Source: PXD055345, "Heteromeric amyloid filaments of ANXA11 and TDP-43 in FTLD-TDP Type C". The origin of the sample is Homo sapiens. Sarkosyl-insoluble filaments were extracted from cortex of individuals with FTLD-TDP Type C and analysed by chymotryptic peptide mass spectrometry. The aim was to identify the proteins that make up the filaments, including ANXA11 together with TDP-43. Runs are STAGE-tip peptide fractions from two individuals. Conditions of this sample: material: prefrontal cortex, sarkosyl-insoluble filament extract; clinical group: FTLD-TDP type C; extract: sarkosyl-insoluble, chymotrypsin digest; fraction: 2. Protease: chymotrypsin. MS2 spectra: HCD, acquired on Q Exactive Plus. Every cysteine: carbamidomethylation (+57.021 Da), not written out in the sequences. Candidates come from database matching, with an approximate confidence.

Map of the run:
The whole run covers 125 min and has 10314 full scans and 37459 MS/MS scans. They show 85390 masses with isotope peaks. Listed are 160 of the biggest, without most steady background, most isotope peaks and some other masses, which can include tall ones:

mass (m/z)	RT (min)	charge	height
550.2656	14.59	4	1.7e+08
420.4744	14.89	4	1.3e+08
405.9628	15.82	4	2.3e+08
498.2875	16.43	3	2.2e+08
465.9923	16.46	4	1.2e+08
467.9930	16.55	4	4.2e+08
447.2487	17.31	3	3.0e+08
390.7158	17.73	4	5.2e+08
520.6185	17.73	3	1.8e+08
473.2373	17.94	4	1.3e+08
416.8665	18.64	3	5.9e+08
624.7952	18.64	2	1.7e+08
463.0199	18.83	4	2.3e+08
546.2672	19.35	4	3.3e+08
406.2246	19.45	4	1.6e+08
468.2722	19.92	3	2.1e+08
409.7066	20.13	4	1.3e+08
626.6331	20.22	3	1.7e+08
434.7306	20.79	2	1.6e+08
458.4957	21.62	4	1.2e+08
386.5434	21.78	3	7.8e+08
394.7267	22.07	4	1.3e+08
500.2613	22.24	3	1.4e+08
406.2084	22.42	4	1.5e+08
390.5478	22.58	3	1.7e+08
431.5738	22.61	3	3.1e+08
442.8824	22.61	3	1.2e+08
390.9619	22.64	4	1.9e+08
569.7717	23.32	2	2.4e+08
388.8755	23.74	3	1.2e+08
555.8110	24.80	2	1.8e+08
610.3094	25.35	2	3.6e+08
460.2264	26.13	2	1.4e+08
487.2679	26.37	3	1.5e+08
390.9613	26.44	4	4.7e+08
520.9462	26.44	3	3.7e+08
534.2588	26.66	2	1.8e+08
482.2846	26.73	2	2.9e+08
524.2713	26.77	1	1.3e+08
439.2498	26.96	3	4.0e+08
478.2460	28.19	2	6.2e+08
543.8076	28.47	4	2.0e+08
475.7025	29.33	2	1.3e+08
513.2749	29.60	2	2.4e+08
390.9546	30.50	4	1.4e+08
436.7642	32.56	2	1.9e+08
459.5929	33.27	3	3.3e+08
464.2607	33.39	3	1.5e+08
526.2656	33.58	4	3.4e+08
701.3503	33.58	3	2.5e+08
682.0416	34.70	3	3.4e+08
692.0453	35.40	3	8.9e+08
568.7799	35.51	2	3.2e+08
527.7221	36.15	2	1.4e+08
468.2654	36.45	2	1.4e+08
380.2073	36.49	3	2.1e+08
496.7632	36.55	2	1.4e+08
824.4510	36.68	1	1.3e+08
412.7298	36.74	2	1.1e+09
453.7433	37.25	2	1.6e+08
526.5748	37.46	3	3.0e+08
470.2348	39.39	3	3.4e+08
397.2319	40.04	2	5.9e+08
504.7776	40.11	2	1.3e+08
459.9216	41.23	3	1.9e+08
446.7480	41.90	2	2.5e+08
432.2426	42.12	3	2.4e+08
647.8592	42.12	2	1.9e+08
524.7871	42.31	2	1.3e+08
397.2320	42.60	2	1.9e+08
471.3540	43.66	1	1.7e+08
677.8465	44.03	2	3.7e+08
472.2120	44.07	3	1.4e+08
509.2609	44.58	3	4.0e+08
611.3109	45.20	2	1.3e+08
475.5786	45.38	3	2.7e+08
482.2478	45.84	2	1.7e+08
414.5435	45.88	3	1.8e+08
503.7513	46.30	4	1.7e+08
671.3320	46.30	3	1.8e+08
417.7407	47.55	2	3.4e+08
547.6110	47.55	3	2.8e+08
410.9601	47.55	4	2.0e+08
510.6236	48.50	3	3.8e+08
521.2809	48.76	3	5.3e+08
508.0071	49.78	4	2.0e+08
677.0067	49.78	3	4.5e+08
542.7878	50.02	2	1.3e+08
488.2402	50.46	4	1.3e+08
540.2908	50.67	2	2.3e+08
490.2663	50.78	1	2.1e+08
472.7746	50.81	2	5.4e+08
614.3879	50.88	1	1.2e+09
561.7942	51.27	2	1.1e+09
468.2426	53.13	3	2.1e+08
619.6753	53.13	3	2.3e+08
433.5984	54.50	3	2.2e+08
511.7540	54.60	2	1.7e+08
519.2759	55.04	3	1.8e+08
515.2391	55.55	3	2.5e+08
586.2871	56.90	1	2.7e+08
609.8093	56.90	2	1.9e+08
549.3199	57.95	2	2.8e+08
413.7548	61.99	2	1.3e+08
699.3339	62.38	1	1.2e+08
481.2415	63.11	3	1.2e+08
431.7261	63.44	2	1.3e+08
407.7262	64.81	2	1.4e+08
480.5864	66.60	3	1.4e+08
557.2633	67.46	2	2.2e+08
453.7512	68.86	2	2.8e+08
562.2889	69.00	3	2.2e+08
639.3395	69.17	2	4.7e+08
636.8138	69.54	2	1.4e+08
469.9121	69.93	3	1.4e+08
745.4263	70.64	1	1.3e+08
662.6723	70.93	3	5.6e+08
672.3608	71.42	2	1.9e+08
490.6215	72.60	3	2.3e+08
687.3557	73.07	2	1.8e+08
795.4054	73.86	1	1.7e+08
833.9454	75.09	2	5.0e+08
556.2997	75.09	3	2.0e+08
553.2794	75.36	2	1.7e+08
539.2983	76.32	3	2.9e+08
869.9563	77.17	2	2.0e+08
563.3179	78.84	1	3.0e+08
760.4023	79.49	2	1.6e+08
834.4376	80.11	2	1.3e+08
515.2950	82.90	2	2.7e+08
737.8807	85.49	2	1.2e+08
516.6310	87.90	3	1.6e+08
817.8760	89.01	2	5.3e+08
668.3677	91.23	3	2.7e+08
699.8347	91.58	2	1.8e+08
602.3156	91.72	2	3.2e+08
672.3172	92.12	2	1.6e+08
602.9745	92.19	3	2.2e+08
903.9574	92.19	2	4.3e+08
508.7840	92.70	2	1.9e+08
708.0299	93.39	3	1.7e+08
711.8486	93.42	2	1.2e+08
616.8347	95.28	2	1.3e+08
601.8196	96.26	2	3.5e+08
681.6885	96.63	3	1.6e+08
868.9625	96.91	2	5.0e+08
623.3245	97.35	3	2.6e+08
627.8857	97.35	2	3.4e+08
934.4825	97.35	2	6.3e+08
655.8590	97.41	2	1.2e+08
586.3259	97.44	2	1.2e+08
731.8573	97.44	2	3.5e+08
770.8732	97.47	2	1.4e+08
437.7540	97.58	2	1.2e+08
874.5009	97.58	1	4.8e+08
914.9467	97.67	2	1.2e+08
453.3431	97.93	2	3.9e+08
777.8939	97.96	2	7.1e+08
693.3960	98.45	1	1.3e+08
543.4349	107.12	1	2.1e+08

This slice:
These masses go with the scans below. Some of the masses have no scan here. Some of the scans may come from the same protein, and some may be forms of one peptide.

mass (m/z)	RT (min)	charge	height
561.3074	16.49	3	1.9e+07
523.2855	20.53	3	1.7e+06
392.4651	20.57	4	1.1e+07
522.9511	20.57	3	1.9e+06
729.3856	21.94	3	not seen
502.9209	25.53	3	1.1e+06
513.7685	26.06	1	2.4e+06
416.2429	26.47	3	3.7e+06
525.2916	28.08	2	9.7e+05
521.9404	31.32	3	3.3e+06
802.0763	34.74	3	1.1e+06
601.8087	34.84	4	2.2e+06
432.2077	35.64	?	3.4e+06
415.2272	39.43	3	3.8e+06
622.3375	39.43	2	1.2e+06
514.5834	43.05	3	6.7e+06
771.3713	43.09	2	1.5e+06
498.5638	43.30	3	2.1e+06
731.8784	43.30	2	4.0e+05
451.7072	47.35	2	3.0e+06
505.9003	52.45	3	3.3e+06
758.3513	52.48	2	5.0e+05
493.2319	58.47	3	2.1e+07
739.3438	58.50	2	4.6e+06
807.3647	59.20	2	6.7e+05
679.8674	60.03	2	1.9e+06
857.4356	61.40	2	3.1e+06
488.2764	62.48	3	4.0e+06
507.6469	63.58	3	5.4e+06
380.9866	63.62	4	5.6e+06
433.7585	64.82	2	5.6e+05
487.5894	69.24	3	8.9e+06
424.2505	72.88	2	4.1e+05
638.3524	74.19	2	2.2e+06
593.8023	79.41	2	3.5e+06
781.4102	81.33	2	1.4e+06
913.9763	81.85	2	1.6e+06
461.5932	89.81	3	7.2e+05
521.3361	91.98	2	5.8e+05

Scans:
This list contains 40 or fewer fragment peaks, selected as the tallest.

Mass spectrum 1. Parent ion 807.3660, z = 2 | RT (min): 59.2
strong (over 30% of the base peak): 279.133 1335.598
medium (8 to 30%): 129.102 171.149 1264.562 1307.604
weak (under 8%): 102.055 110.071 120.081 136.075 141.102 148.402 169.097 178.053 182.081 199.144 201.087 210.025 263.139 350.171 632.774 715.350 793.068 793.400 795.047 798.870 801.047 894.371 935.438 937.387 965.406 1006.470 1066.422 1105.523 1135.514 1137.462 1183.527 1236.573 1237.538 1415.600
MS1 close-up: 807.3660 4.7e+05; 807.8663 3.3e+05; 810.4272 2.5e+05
Assignment: VVGDGRMGYAEEAPY
ID confidence: 99%
Protein: Protein-L-isoaspartate(D-aspartate) O-methyltransferase (PCMT1, P22061)
Explained peaks:
imm. E 102.055
imm. Y 136.075
internal AP-CO 141.102
internal AP 169.097
a2 171.149
y1 182.081
b2 199.144
internal AE 201.087
y2 279.133
y3 350.171
b7 715.350
b9 935.438
b10 1006.470
b11 1135.514
a12 1236.573
b12 1264.562
a13 1307.604
b13 1335.598
y13 1415.600

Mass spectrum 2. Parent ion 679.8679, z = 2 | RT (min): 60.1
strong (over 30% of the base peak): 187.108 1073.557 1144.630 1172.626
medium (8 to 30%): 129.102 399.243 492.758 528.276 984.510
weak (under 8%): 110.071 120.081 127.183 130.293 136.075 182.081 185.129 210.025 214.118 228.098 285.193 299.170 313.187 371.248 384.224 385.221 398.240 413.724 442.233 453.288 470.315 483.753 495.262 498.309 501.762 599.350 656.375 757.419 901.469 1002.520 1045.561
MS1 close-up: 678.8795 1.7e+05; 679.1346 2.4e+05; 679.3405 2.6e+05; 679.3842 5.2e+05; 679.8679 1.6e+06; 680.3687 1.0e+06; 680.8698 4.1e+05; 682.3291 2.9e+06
Assignment: RLDLTGTSGTAVPA
ID confidence: 99%
Protein: Heat shock 70 kDa protein 12A (HSPA12A, O43301)
Explained peaks:
y2 187.108
b3 385.221
b8-H2O++ 413.724
b9-H2O++ 442.233
b10-H2O++ 492.758
b10++ 501.762
b11-H2O++ 528.276
b5 599.350
b6 656.375
b7 757.419
b9 901.469
b10-H2O 984.510
b10 1002.520
a11 1045.561
b11 1073.557
a12 1144.630
b12 1172.626

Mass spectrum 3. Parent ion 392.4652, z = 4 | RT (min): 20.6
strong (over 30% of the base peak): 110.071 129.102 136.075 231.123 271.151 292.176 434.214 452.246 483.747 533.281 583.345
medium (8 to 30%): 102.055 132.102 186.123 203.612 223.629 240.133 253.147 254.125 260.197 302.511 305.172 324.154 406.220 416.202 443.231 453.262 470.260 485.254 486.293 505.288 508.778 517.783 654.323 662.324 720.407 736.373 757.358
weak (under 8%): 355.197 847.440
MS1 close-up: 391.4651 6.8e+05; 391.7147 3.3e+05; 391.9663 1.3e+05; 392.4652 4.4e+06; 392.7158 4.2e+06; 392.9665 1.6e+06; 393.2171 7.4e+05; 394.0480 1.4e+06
Assignment: NRYVEGKHPPEKL
ID confidence: 99%
Protein: Heat shock 70 kDa protein 12A (HSPA12A, O43301)
Explained peaks:
imm. E 102.055
imm. H 110.071
y1 132.102
imm. Y 136.075
internal GK 186.123
b2-NH3 254.125
y2 260.197
b2 271.151
y5++ 292.176
y8+++ 302.511
internal PPE 324.154
internal PEK 355.197
a3 406.220
b3-H2O 416.202
b3 434.214
internal PPEK 452.246
y8++ 453.262
b8-H2O++ 483.747
y4 486.293
a4 505.288
y9-H2O++ 508.778
y9++ 517.783
b4 533.281
y5 583.345
b11++ 654.323
b5 662.324
y6 720.407
b7 847.440

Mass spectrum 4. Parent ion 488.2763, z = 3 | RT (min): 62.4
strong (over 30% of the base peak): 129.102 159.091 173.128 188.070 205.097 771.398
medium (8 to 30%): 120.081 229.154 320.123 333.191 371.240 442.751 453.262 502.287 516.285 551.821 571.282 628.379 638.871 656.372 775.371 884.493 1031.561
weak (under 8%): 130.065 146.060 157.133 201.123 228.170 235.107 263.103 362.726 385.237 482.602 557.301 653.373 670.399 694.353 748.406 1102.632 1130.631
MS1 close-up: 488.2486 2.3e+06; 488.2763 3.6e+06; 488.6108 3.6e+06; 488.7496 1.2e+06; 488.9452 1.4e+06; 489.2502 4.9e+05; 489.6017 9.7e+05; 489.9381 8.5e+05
Assignment: ALRKSNVDFVKW
ID confidence: 99%
Protein: Heat shock 70 kDa protein 12A (HSPA12A, O43301)
Explained peaks:
imm. F 120.081
a2 157.133
imm. W 159.091
y1 205.097
y2 333.191
b7++ 385.237
b8++ 442.751
precursor-NH3+++ 482.602
b9++ 516.285
b10-NH3++ 557.301
b6-NH3 653.373
b6 670.399
y5 694.353
b8 884.493
b9 1031.561
a10 1102.632
b10 1130.631

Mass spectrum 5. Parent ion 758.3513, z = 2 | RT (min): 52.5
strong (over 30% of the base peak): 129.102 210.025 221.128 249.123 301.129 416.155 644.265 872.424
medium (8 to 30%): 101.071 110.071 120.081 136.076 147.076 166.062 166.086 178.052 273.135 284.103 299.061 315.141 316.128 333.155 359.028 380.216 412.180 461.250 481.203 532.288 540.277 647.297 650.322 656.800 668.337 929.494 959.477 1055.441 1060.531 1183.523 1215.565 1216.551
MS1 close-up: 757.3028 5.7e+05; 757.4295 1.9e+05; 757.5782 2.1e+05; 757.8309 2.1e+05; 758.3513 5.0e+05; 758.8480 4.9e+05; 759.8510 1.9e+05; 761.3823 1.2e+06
Assignment: YHDLDPNEAKQW
ID confidence: 90%
Protein: Heat shock 70 kDa protein 12A (HSPA12A, O43301)
Explained peaks:
imm. Q 101.071
imm. H 110.071
imm. Y 136.076
a2 273.135
b2 301.129
y2-NH3 316.128
y2 333.155
internal PNEA 412.180
b3 416.155
y3 461.250
internal HDLD 481.203
y4 532.288
internal PNEAK 540.277
b5 644.265
b11-H2O++ 647.297
internal PNEAKQ 668.337
y7 872.424
b9 1055.441
y10 1215.565

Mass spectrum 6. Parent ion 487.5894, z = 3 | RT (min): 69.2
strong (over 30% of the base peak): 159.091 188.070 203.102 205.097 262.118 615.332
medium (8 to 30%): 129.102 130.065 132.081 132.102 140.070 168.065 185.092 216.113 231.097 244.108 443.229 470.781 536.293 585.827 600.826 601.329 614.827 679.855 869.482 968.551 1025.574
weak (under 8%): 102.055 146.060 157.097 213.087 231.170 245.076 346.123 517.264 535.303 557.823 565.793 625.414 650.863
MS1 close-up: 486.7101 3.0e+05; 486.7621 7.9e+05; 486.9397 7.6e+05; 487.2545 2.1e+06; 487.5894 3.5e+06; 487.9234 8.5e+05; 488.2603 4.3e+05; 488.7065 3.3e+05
Assignment: TEDEARKIGVVGW via the M+1 peak
ID confidence: 90%
Protein: Acylphosphatase-2 (ACYP2, P14621)
Explained peaks:
imm. E 102.055
internal GV-CO 129.102
internal GV 157.097
imm. W 159.091
a2 203.102
y1 205.097
b2-H2O 213.087
b2 231.097
y2-H2O 244.108
internal ED 245.076
y2 262.118
b3 346.123
y10++ 557.823
y11++ 615.332
y12++ 679.855

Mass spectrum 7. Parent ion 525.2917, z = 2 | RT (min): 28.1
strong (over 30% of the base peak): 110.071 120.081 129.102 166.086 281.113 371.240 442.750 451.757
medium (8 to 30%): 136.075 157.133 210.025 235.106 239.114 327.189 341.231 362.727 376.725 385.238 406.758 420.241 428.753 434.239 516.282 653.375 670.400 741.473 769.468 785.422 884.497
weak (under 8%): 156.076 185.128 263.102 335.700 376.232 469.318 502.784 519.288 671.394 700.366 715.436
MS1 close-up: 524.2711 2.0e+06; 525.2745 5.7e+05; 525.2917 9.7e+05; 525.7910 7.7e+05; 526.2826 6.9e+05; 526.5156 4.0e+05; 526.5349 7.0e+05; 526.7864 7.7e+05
Relative to scan 4, the neutral mass is about 413.24 Da lighter. Shared peaks include that scan's b6, b7++, b8 and b8++. Moved by the same mass: scan 4's y5 to 281.113 (y2 here).
Assignment: ALRKSNVDF
ID confidence: 99%
Protein: Heat shock 70 kDa protein 12A (HSPA12A, O43301)
Explained peaks:
imm. F 120.081
a2 157.133
y1 166.086
b2 185.128
y2-H2O 263.102
y2 281.113
b6-NH3++ 327.189
b6++ 335.700
b3 341.231
b7-H2O++ 376.232
b7-NH3++ 376.725
b7++ 385.238
b8-NH3++ 434.239
b8++ 442.750
b4 469.318
precursor-H2O++ 516.282
b6-NH3 653.375
b6 670.400
a7 741.473
b7 769.468
b8 884.497

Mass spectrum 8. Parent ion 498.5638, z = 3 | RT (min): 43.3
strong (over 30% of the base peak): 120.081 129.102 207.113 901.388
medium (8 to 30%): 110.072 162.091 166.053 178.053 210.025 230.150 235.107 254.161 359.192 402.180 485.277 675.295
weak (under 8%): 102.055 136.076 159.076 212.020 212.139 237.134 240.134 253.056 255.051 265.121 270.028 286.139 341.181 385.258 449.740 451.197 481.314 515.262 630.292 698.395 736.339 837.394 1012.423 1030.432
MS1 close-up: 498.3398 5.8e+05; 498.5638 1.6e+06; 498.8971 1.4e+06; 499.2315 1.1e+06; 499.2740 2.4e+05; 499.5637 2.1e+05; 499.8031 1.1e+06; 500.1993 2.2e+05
Assignment: SFTKEPECIHVM[Oxidation]
ID confidence: 99%
Protein: Heat shock 70 kDa protein 12A (HSPA12A, O43301)
Explained peaks:
imm. E 102.055
imm. H 110.072
imm. F 120.081
y1 166.053
a2 207.113
internal TK-H2O 212.139
internal TK 230.150
b2 235.107
internal HV 237.134
y2 265.121
internal TKE-H2O 341.181
internal TKE 359.192
y3 402.180
y7++ 451.197
y4 515.262
y10++ 630.292
y5 675.295
internal PECIHV 736.339
y7-CH4SO 837.394
y7 901.388
y8-H2O 1012.423
y8 1030.432

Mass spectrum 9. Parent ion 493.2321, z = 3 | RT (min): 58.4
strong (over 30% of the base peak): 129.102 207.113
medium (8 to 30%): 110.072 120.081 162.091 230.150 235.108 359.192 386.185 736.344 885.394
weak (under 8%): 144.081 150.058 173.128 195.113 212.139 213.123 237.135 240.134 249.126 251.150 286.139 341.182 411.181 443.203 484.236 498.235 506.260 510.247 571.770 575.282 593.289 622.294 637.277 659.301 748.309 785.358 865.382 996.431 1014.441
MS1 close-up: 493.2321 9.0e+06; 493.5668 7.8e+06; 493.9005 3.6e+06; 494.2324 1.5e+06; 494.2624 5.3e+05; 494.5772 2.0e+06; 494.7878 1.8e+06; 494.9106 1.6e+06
Compared with scan 8, the neutral mass is about 16.00 Da lighter. The peaks in common include that scan's b2. Moved by the same mass: scan 8's y1 to 150.058, y2 to 249.126, y3 to 386.185, y5 to 659.301, y7 to 885.394.
Assignment: SFTKEPECIHVM
ID confidence: 99%
Protein: Heat shock 70 kDa protein 12A (HSPA12A, O43301)
Explained peaks:
imm. H 110.072
imm. F 120.081
y1 150.058
a2 207.113
internal TK-H2O 212.139
internal TK 230.150
b2 235.108
internal HV 237.135
y2 249.126
internal IH 251.150
internal TKE-H2O 341.182
internal TKE 359.192
y3 386.185
internal CIH 411.181
y7++ 443.203
internal FTKE 506.260
internal CIHV 510.247
y9++ 571.770
b5-H2O 575.282
b5 593.289
y10++ 622.294
internal PECIH 637.277
y5 659.301
internal PECIHV 736.344
y7 885.394
y8-H2O 996.431
y8 1014.441

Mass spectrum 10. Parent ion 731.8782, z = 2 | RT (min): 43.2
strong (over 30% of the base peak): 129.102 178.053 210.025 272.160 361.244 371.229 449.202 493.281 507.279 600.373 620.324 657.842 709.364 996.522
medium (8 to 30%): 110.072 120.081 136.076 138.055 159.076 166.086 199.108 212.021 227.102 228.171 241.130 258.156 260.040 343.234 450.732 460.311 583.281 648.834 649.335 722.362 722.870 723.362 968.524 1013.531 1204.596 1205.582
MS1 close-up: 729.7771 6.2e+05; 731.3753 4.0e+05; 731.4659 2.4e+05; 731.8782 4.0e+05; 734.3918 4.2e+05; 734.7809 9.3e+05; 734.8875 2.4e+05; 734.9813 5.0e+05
Assignment: TRPRSSSQIPEGF via the M+1 peak
ID confidence: 90%
Protein: WD repeat-containing protein 7 (WDR7, Q9Y4E6)
Explained peaks:
imm. F 120.081
y1 166.086
b2-NH3 241.130
b2 258.156
y4 449.202
b8++ 450.732
b9++ 507.279
b11++ 620.324
b12++ 648.834
b12++ isotope 649.335
precursor-H2O++ 722.362
precursor-NH3++ 722.870
b9-NH3 996.522
y11 1204.596

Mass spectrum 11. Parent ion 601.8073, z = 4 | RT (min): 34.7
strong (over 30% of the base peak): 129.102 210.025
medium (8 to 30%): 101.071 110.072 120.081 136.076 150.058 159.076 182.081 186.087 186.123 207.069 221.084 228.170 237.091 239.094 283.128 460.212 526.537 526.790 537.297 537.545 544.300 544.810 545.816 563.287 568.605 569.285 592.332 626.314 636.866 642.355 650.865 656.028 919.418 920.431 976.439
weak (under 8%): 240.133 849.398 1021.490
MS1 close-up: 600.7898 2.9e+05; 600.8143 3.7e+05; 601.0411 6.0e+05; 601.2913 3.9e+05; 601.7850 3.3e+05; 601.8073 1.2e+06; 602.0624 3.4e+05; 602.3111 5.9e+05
Assignment: VKNTSKGTVTGQVQGPEDKVNSM
ID confidence: 90%
Protein: Acylphosphatase-2 (ACYP2, P14621)
Explained peaks:
imm. Q 101.071
y1 150.058
b2 228.170
y2 237.091
y8++ 460.212
b11++ 537.297
b13-NH3++ 642.355
b13++ 650.865
y8 919.418
y9 976.439

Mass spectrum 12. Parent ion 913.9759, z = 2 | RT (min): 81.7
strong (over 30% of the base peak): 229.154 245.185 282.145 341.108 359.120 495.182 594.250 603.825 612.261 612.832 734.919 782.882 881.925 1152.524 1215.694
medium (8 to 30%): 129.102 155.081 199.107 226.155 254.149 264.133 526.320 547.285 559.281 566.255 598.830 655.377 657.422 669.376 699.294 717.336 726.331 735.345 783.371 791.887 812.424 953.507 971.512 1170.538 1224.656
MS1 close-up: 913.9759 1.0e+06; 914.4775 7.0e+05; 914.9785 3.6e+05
Assignment: EGGDPGVSNQKTPTTILL
ID confidence: 90%
Protein: Heat shock 70 kDa protein 12A (HSPA12A, O43301)
Explained peaks:
internal PG 155.081
internal TP 199.107
y2 245.185
internal PGV 254.149
b4-H2O 341.108
b4 359.120
b6-H2O 495.182
internal PTTIL 526.320
b7-H2O 594.250
b7 612.261
y6 657.422
b8 699.294
y14++ 734.919
b15++ 735.345
b16-H2O++ 782.882
b16-NH3++ 783.371
b16++ 791.887
y16-NH3++ 812.424
b12-H2O 1152.524
b12 1170.538
y11 1215.694

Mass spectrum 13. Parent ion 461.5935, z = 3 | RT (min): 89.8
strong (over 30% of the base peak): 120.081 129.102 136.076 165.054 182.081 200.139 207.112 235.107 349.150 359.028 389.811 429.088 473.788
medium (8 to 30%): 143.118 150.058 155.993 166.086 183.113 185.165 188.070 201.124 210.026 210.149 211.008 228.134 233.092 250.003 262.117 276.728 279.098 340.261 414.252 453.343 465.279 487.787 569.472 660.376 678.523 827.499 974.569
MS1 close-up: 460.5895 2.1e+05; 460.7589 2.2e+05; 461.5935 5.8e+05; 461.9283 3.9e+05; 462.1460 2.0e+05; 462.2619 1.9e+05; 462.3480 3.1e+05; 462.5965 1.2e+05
Assignment: KSVKVGIDFLNY
ID confidence: 90%
Protein: Heat shock 70 kDa protein 12A (HSPA12A, O43301)
Explained peaks:
imm. F 120.081
imm. Y 136.076
y1 182.081
y2-NH3 279.098
b8++ 414.252
b9++ 487.787
b8 827.499
b9 974.569

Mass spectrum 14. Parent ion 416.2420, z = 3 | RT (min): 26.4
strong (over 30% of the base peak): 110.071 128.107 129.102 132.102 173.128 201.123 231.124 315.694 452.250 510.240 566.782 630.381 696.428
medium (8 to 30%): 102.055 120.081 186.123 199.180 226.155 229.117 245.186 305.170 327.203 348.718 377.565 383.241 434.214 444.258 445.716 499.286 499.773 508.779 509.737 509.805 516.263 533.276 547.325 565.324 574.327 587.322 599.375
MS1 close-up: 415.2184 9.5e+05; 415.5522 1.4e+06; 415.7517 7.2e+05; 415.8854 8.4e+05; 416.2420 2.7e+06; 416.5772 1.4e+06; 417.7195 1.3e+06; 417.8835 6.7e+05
Assignment: VEGKHPPEKLL
ID confidence: 99%
Protein: Heat shock 70 kDa protein 12A (HSPA12A, O43301)
Explained peaks:
imm. E 102.055
imm. H 110.071
y1 132.102
a2 201.123
b2 229.117
y2 245.186
y6++ 348.718
internal PPEK 452.250
y9++ 509.805
y10-H2O++ 565.324
y10++ 574.327
y5 599.375
y6 696.428

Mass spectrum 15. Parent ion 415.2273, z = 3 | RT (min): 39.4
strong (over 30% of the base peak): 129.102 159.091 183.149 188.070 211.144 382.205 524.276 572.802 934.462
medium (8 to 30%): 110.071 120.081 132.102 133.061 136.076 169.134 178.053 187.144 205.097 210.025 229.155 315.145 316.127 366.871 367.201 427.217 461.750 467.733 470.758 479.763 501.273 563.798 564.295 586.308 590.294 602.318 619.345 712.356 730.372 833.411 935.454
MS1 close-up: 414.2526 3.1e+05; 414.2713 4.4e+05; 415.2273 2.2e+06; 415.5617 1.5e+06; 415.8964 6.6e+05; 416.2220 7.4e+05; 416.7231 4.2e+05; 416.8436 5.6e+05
Assignment: VPLTDKEKQW
ID confidence: 99%
Protein: Protein-L-isoaspartate(D-aspartate) O-methyltransferase (PCMT1, P22061)
Explained peaks:
imm. W 159.091
a2 169.134
y1 205.097
y2-H2O 315.145
y2-NH3 316.127
y9+++ 382.205
internal PLTD 427.217
y7++ 467.733
y8++ 524.276
y9-H2O++ 563.798
y9-NH3++ 564.295
y9++ 572.802
y4 590.294
y6 833.411
y7 934.462

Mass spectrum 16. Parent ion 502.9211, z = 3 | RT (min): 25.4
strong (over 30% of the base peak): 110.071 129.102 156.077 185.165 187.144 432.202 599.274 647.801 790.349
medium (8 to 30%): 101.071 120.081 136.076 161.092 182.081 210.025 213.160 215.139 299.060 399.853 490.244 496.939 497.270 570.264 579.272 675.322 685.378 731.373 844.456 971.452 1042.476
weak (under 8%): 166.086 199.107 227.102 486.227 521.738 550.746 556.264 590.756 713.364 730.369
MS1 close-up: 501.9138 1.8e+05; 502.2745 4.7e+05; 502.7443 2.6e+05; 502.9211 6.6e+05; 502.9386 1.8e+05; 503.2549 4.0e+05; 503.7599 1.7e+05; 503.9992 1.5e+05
Assignment: LVPPENCSARVQH
ID confidence: 90%
Protein: WD repeat-containing protein 7 (WDR7, Q9Y4E6)
Explained peaks:
imm. Q 101.071
imm. H 110.071
y1 156.077
a2 185.165
b2 213.160
y10+++ 399.853
y11+++ 432.202
y8++ 486.227
y9++ 550.746
y10-NH3++ 590.756
y10++ 599.274
y11++ 647.801
y8 971.452

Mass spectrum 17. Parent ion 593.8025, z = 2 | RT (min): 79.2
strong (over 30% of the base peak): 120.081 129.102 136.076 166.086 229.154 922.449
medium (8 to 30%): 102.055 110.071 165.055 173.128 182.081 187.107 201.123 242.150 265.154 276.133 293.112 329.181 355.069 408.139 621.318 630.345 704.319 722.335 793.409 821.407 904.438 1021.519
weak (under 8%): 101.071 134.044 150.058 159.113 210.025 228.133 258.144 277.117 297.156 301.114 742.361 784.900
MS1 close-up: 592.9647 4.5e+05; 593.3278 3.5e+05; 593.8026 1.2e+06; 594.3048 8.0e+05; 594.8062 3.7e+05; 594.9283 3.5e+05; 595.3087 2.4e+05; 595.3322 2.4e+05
Assignment: SLKSVDYEVF
ID confidence: 99%
Protein: Acylphosphatase-2 (ACYP2, P14621)
Explained peaks:
imm. E 102.055
imm. F 120.081
imm. Y 136.076
internal SV-CO 159.113
y1 166.086
a2 173.128
internal SV 187.107
b2 201.123
y2 265.154
internal YE 293.112
internal DYE 408.139
b6 630.345
b7 793.409
b8-H2O 904.438
b8 922.449
b9 1021.519

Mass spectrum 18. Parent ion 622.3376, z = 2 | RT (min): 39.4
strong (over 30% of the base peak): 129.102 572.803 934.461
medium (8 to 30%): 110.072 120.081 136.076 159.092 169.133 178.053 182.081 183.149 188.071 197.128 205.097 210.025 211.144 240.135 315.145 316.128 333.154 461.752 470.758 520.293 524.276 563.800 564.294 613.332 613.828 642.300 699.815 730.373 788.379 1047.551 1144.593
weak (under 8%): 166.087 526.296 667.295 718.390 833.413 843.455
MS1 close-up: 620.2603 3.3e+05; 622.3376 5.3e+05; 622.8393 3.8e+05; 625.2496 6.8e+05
Same neutral mass as scan 15, in a different charge state and at about the same time. Shared peaks include scan 15's y1, y6, y7, y8++ and y9++.
Assignment: VPLTDKEKQW
ID confidence: 99%
Protein: Protein-L-isoaspartate(D-aspartate) O-methyltransferase (PCMT1, P22061)
Explained peaks:
imm. W 159.092
a2 169.133
internal PL-CO 183.149
b2 197.128
y1 205.097
internal PL 211.144
y2-H2O 315.145
y2-NH3 316.128
y2 333.154
b9++ 520.293
y8++ 524.276
y9-H2O++ 563.800
y9-NH3++ 564.294
y9++ 572.803
precursor-H2O++ 613.332
precursor-NH3++ 613.828
y5 718.390
y6 833.413
y7 934.461
y8 1047.551
y9 1144.593

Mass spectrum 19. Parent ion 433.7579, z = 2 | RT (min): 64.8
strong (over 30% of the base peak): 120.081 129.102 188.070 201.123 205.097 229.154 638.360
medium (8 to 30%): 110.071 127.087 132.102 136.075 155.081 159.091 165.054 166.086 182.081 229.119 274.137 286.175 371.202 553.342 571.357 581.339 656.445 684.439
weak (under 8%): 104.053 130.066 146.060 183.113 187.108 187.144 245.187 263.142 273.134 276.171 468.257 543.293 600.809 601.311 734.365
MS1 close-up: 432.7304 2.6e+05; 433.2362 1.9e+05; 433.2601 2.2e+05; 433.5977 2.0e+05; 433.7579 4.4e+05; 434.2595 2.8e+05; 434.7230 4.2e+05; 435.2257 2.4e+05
Assignment: RVDPIGPL
ID confidence: 99%
Protein: DmX-like protein 2 (DMXL2, Q8TDJ6)
Explained peaks:
y1 132.102
y2 229.154
y3 286.175
b3 371.202
b4 468.257
a5 553.342
b5 581.339
b6 638.360

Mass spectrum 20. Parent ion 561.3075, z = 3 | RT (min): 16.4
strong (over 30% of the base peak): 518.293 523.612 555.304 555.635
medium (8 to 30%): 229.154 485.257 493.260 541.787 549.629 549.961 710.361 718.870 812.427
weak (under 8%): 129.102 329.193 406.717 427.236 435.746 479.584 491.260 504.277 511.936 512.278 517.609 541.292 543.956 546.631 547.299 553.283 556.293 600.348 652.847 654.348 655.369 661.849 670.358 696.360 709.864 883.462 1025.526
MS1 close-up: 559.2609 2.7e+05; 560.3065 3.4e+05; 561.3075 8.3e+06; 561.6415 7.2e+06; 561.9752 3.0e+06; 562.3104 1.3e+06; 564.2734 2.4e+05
Assignment: ESRKRAAAPDRTNPL
ID confidence: 99%
Protein: Heat shock 70 kDa protein 12A (HSPA12A, O43301)
Explained peaks:
y2 229.154
b5++ 329.193
y7++ 406.717
b8-NH3++ 427.236
b8++ 435.746
y14+++ 518.293
b10++ 541.787
precursor-H2O+++ 555.304
precursor-NH3+++ 555.635
y5 600.348
y12++ 655.369
b12-NH3++ 661.849
b12++ 670.358
b13-NH3++ 718.870
y7 812.427
y8 883.462
y10 1025.526

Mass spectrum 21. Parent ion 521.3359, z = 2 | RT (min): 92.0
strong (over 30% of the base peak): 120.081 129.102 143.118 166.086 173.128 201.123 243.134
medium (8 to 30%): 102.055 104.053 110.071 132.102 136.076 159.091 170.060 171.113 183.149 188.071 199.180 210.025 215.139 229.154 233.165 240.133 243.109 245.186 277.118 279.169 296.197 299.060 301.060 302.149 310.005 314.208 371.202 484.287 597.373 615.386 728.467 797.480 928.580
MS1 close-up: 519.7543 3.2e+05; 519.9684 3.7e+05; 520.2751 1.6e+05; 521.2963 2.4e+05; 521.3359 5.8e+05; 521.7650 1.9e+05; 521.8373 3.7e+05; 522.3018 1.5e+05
Assignment: ISILNQKIL
ID confidence: 99%
Protein: DmX-like protein 2 (DMXL2, Q8TDJ6)
Explained peaks:
y1 132.102
a2 173.128
b2 201.123
y2 245.186
b3-H2O 296.197
b3 314.208
internal NQK 371.202
internal LNQK 484.287
y5 615.386
y6 728.467
b7 797.480
y8 928.580

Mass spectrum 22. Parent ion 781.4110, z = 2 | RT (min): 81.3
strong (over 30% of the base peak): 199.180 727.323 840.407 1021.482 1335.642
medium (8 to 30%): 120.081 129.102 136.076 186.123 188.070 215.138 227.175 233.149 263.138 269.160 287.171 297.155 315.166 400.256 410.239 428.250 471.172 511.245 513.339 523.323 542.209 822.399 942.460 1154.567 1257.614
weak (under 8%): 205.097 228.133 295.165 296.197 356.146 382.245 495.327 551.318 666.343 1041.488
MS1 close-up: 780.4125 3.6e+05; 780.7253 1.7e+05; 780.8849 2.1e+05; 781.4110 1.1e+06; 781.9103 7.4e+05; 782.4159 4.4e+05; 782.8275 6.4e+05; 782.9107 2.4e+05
Assignment: LIGGSIPEEDAGKLY
ID confidence: 90%
Protein: Omega-amidase NIT2 (NIT2, Q9NQR4)
Explained peaks:
imm. Y 136.076
internal GK 186.123
a2 199.180
b2 227.175
internal IGG 228.133
y2 295.165
internal IGGS 315.166
internal PEE 356.146
a5 400.256
b5-H2O 410.239
b5 428.250
internal PEED 471.172
y9++ 511.245
b6-H2O 523.323
internal PEEDA 542.209
y5 551.318
y6 666.343
y9 1021.482
y13 1335.642

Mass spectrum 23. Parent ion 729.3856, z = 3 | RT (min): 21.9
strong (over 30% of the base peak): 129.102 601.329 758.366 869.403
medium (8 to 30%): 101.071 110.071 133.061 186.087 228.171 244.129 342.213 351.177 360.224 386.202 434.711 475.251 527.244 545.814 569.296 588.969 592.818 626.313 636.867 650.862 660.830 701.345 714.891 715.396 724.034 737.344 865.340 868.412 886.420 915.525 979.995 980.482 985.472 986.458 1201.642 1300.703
Compared with scan 11, the neutral mass is about 218.07 Da lighter. The peaks in common include that scan's b2 and b13++. Moved by the same mass, divided by the ion's charge: scan 11's y8 to 701.345 (y6 here), y8++ to 351.177 (y6++ here), y9 to 758.366 (y7 here).
Assignment: VKNTSKGTVTGQVQGPEDKVN
ID confidence: 99%
Protein: Acylphosphatase-2 (ACYP2, P14621)
Explained peaks:
imm. Q 101.071
y1 133.061
internal GQ 186.087
b2 228.171
internal DK 244.129
b3 342.213
y6++ 351.177
y3 360.224
internal VTGQ 386.202
y8-H2O++ 434.711
y4 475.251
internal PEDKV 569.296
b12-NH3++ 592.818
b12++ 601.329
b13++ 650.862
y6 701.345
b14++ 714.891
b14++ isotope 715.396
y7 758.366
y8-H2O 868.412
y8-NH3 869.403
y8 886.420
b9 915.525
y19++ 979.995
b12 1201.642

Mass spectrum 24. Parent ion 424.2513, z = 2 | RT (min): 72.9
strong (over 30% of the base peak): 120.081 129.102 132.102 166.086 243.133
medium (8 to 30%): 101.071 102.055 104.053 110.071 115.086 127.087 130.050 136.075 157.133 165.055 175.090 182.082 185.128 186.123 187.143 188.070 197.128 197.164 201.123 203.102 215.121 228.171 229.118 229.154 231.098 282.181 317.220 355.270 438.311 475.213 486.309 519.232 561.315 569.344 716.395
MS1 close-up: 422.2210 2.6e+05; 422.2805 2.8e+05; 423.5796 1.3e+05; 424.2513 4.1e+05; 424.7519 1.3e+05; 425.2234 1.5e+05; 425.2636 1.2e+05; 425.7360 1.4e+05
Assignment: KILMTEL
ID confidence: 45%
Close rivals: another sequence or form (55%)
Protein: DmX-like protein 2 (DMXL2, Q8TDJ6), if the peptide is right
Explained peaks:
imm. E 102.055
imm. M 104.053
y1 132.102
y2-H2O 243.133
b3 355.270
y4-H2O 475.213
b4 486.309
b5-H2O 569.344
b6 716.395

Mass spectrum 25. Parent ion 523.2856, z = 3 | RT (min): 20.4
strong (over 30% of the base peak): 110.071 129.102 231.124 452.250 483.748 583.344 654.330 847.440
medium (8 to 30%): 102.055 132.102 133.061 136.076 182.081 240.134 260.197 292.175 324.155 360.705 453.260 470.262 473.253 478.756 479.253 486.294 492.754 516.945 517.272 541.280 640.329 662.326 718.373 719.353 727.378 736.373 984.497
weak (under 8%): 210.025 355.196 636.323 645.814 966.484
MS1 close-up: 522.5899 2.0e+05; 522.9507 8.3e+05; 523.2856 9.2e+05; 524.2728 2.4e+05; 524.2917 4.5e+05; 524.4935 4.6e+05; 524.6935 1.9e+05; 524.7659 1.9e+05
Assignment: NRYVEGKHPPEKL via the M+1 peak
ID confidence: 99%
Protein: Heat shock 70 kDa protein 12A (HSPA12A, O43301)
Explained peaks:
imm. E 102.055
imm. H 110.071
y1 132.102
imm. Y 136.076
y2 260.197
y5++ 292.175
internal PPE 324.155
internal PEK 355.196
y6++ 360.705
internal PPEK 452.250
y8++ 453.260
b8-H2O++ 483.748
y4 486.294
b8++ 492.754
precursor-H2O+++ 516.945
precursor-NH3+++ 517.272
b9++ 541.280
y5 583.344
y11-NH3++ 640.329
b11-NH3++ 645.814
b11++ 654.330
b5 662.326
b12++ 718.373
b6 719.353
b7 847.440
b8-H2O 966.484
b8 984.497

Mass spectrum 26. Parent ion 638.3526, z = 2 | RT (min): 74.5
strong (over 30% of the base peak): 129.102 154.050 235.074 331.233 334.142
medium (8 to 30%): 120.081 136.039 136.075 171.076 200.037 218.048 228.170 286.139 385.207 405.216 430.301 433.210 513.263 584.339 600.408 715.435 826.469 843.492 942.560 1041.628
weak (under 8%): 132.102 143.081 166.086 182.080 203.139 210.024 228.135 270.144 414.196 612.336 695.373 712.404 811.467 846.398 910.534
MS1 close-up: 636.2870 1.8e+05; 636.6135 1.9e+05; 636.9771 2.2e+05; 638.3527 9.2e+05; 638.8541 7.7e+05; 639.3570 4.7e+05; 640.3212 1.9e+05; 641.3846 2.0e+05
Assignment: SM[Oxidation]VVQDGIVKAL
ID confidence: 99%
Protein: Peroxiredoxin-5, mitochondrial (PRDX5, P30044)
Explained peaks:
y1 132.102
b2-CH4SO 171.076
y2 203.139
internal VQ 228.135
internal VK 228.170
b2 235.074
b3-CH4SO 270.144
internal DGI 286.139
y3 331.233
b3 334.142
internal DGIV 385.207
a4 405.216
internal QDGI 414.196
y4 430.301
b4 433.210
y6 600.408
y7 715.435
y8-NH3 826.469
y8 843.492
b8 846.398
y9 942.560
y10 1041.628

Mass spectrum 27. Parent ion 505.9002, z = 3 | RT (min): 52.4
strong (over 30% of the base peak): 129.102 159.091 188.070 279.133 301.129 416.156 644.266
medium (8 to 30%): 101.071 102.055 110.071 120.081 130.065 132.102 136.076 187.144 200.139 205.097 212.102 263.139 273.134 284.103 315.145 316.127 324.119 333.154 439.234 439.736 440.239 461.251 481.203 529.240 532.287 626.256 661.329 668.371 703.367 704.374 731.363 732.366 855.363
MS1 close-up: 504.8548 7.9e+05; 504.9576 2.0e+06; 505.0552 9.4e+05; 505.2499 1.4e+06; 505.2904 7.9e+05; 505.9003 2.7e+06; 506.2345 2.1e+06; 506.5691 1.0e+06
The same neutral mass as scan 5, in a different charge state and at about the same time. Recurring here: that scan's b2, b3, b5, y2, y3 and y4.
Assignment: YHDLDPNEAKQW
ID confidence: 99%
Protein: Heat shock 70 kDa protein 12A (HSPA12A, O43301)
Explained peaks:
imm. Q 101.071
imm. E 102.055
imm. H 110.071
imm. Y 136.076
imm. W 159.091
internal AK 200.139
y1 205.097
internal PN 212.102
a2 273.134
b2 301.129
y2-H2O 315.145
y2-NH3 316.127
y2 333.154
b3 416.156
y3 461.251
internal HDLD 481.203
b4 529.240
y4 532.287
b5-H2O 626.256
b5 644.266
y5 661.329
b7 855.363

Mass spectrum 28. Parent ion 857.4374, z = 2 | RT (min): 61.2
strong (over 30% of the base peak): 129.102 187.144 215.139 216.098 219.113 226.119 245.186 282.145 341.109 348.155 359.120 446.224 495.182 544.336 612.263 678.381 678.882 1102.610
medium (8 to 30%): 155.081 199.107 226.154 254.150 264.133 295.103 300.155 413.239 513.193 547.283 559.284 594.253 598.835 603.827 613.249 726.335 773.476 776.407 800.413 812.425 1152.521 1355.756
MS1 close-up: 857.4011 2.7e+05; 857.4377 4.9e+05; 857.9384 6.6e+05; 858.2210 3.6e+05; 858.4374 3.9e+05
Compared with scan 12, the neutral mass is about 113.08 Da lighter. The peaks in common include scan 12's b4, b7 and y2. Shifted by that mass, divided by the ion's charge: that scan's y6 to 544.336 (y5 here), y11 to 1102.610 (y10 here), y14++ to 678.381 (y13++ here).
Assignment: EGGDPGVSNQKTPTTIL
ID confidence: 90%
Protein: Heat shock 70 kDa protein 12A (HSPA12A, O43301)
Explained peaks:
internal PG 155.081
internal TI-CO 187.144
internal TP 199.107
internal TI 215.139
a3 216.098
y2 245.186
internal PGV 254.150
internal TPT-H2O 282.145
internal TPT 300.155
b4-H2O 341.109
b4 359.120
internal PTTI 413.239
b6-H2O 495.182
b6 513.193
y5 544.336
b7-H2O 594.253
b7 612.263
y13++ 678.381
y13++ isotope 678.882
b15-H2O++ 726.335
y7 773.476
y10 1102.610
b12-H2O 1152.521
y13 1355.756

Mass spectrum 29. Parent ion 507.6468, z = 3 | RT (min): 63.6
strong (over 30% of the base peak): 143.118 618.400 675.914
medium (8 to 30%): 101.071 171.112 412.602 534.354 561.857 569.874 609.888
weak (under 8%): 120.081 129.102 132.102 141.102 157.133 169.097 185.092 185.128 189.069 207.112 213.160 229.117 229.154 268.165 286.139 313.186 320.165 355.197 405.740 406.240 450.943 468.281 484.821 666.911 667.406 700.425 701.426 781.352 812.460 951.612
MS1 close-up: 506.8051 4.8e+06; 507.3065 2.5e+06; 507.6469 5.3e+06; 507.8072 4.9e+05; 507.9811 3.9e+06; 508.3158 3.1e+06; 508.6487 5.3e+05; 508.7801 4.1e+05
Assignment: GLDPAVIKVRRSPL
ID confidence: 99%
Protein: Heat shock 70 kDa protein 12A (HSPA12A, O43301)
Explained peaks:
y1 132.102
internal PA-CO 141.102
a2 143.118
internal PA 169.097
b2 171.112
internal SP 185.092
internal VI 213.160
internal LD 229.117
y2 229.154
internal PAV 268.165
b3 286.139
y11+++ 412.602
y12+++ 450.943
y8++ 484.821
y9++ 534.354
y10++ 569.874
y11-NH3++ 609.888
y11++ 618.400
y12-H2O++ 666.911
y12-NH3++ 667.406
y12++ 675.914
y8-NH3 951.612

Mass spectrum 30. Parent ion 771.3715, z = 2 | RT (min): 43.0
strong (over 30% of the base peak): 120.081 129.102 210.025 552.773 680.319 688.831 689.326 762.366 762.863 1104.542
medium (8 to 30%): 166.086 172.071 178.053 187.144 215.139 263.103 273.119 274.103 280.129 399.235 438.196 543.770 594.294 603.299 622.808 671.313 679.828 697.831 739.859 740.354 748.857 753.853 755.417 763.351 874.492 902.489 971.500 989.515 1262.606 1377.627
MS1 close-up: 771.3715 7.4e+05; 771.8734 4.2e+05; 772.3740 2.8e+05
Assignment: ELRKNNFSDTGNF
ID confidence: 99%
Protein: Large ribosomal subunit protein uL5 (RPL11, P62913)
Explained peaks:
imm. F 120.081
y1 166.086
internal GN 172.071
a2 215.139
y2-NH3 263.103
internal TGN 273.119
internal DTG 274.103
y2 280.129
b3 399.235
y4 438.196
b9-H2O++ 543.770
b9++ 552.773
b10-H2O++ 594.294
b10++ 603.299
b11-H2O++ 622.808
b12-H2O++ 679.828
b12-NH3++ 680.319
b12++ 688.831
b6 755.417
precursor-H2O++ 762.366
precursor-NH3++ 762.863
a7 874.492
b7 902.489
b8-H2O 971.500
b8 989.515
b9 1104.542
b11 1262.606

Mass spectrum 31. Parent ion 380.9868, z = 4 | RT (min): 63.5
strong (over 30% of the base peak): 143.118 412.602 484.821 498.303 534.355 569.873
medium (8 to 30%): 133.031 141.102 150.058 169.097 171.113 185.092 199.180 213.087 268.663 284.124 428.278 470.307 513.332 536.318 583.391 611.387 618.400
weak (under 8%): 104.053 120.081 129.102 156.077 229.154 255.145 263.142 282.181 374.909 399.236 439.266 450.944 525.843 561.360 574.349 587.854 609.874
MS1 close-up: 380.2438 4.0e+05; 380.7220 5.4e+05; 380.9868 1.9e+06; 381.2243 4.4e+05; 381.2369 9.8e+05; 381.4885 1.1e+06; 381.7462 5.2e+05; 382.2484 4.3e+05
Same neutral mass as scan 29, at another charge and at about the same time. The peaks in common include that scan's b2, y2, y8++, y9++, y10++, y11++, y11+++ and y12+++.
Assignment: GLDPAVIKVRRSPL
ID confidence: 99%
Protein: Heat shock 70 kDa protein 12A (HSPA12A, O43301)
Explained peaks:
internal PA-CO 141.102
a2 143.118
internal PA 169.097
b2 171.113
internal SP 185.092
internal DP 213.087
y2 229.154
internal DPA 284.124
y11+++ 412.602
y7++ 428.278
y12+++ 450.944
y8++ 484.821
y9-NH3++ 525.843
y9++ 534.355
y10-NH3++ 561.360
y10++ 569.873
y11++ 618.400

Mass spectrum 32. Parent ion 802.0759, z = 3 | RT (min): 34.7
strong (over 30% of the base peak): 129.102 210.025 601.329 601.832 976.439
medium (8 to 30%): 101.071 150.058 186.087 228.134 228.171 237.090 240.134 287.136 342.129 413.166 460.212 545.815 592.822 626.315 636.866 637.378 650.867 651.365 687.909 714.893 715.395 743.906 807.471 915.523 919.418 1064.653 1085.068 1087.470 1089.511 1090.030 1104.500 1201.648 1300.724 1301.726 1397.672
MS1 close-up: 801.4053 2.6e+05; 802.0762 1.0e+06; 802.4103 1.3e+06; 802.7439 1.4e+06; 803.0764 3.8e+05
The same neutral mass as scan 11, in a different charge state and at about the same time. Recurring here: scan 11's b2, b13++, y1, y2, y8, y8++ and y9.
Assignment: VKNTSKGTVTGQVQGPEDKVNSM
ID confidence: 90%
Protein: Acylphosphatase-2 (ACYP2, P14621)
Explained peaks:
imm. Q 101.071
y1 150.058
b2 228.171
y2 237.090
internal TGQ 287.136
internal PED 342.129
y8++ 460.212
b12-NH3++ 592.822
b12++ 601.329
b12++ isotope 601.832
b13++ 650.867
b13++ isotope 651.365
b14++ 714.893
b14++ isotope 715.395
b9 915.523
y8 919.418
y9 976.439
y10-NH3 1087.470
y10 1104.500
b12 1201.648
b13 1300.724
b13 isotope 1301.726

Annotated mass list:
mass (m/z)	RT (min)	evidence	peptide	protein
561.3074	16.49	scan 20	ESRKRAAAPDRTNPL	HSPA12A
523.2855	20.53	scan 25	NRYVEGKHPPEKL via the M+1 peak	HSPA12A
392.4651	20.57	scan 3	NRYVEGKHPPEKL	HSPA12A
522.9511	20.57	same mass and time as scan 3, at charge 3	NRYVEGKHPPEKL	HSPA12A
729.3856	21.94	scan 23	VKNTSKGTVTGQVQGPEDKVN	ACYP2
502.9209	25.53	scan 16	LVPPENCSARVQH	WDR7
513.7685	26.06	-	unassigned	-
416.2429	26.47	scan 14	VEGKHPPEKLL	HSPA12A
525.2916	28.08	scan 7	ALRKSNVDF	HSPA12A
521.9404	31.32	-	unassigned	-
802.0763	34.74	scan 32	VKNTSKGTVTGQVQGPEDKVNSM	ACYP2
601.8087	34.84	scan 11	VKNTSKGTVTGQVQGPEDKVNSM	ACYP2
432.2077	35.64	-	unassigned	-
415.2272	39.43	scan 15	VPLTDKEKQW	PCMT1
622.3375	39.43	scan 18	VPLTDKEKQW	PCMT1
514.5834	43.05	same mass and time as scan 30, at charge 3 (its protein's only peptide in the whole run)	ELRKNNFSDTGNF	RPL11 (rests on one peptide)
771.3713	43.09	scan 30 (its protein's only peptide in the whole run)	ELRKNNFSDTGNF	RPL11 (rests on one peptide)
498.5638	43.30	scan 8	SFTKEPECIHVM[Oxidation]	HSPA12A
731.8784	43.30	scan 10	TRPRSSSQIPEGF via the M+1 peak	WDR7
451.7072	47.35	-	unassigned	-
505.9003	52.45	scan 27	YHDLDPNEAKQW	HSPA12A
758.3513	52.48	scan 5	YHDLDPNEAKQW	HSPA12A
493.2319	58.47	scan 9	SFTKEPECIHVM	HSPA12A
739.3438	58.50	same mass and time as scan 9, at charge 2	SFTKEPECIHVM	HSPA12A
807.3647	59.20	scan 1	VVGDGRMGYAEEAPY	PCMT1
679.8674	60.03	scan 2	RLDLTGTSGTAVPA	HSPA12A
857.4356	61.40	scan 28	EGGDPGVSNQKTPTTIL	HSPA12A
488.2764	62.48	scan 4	ALRKSNVDFVKW	HSPA12A
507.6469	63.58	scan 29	GLDPAVIKVRRSPL	HSPA12A
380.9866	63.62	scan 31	GLDPAVIKVRRSPL	HSPA12A
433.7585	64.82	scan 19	RVDPIGPL	DMXL2
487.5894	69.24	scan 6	TEDEARKIGVVGW via the M+1 peak	ACYP2
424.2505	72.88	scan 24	KILMTEL (only a guess)	DMXL2, if the peptide is right
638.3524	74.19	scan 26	SM[Oxidation]VVQDGIVKAL	PRDX5
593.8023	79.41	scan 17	SLKSVDYEVF	ACYP2
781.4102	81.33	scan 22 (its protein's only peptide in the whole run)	LIGGSIPEEDAGKLY	NIT2 (rests on one peptide)
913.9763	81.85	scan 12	EGGDPGVSNQKTPTTILL	HSPA12A
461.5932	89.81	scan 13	KSVKVGIDFLNY	HSPA12A
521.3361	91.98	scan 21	ISILNQKIL	DMXL2

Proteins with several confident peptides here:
- Scans 1, 15 and 18: 2 peptides of Protein-L-isoaspartate(D-aspartate) O-methyltransferase (PCMT1, P22061). These scans cover residues 139-153 and 214-223 of its 227 residues.
- Scans 2, 3, 4, 5, 7, 8, 9, 12, 13, 14, 20, 25, 27, 28, 29 and 31: 12 peptides of Heat shock 70 kDa protein 12A (HSPA12A, O43301). These scans cover residues 73-84, 88-105, 122-133, 387-401, 424-435, 522-535, 543-556, 625-638 and 664-675 of its 675 residues.
- Scans 6, 11, 17, 23 and 32: 4 peptides of Acylphosphatase-2 (ACYP2, P14621). These scans cover residues 6-15 and 27-62 of its 99 residues.
- Scans 10 and 16: 2 peptides of WD repeat-containing protein 7 (WDR7, Q9Y4E6). These scans cover residues 519-531 and 1148-1160 of its 1490 residues.
- Scans 19 and 21: 2 peptides of DmX-like protein 2 (DMXL2, Q8TDJ6). These scans cover residues 729-736 and 1769-1777 of its 3036 residues. Scan 24 may belong here too.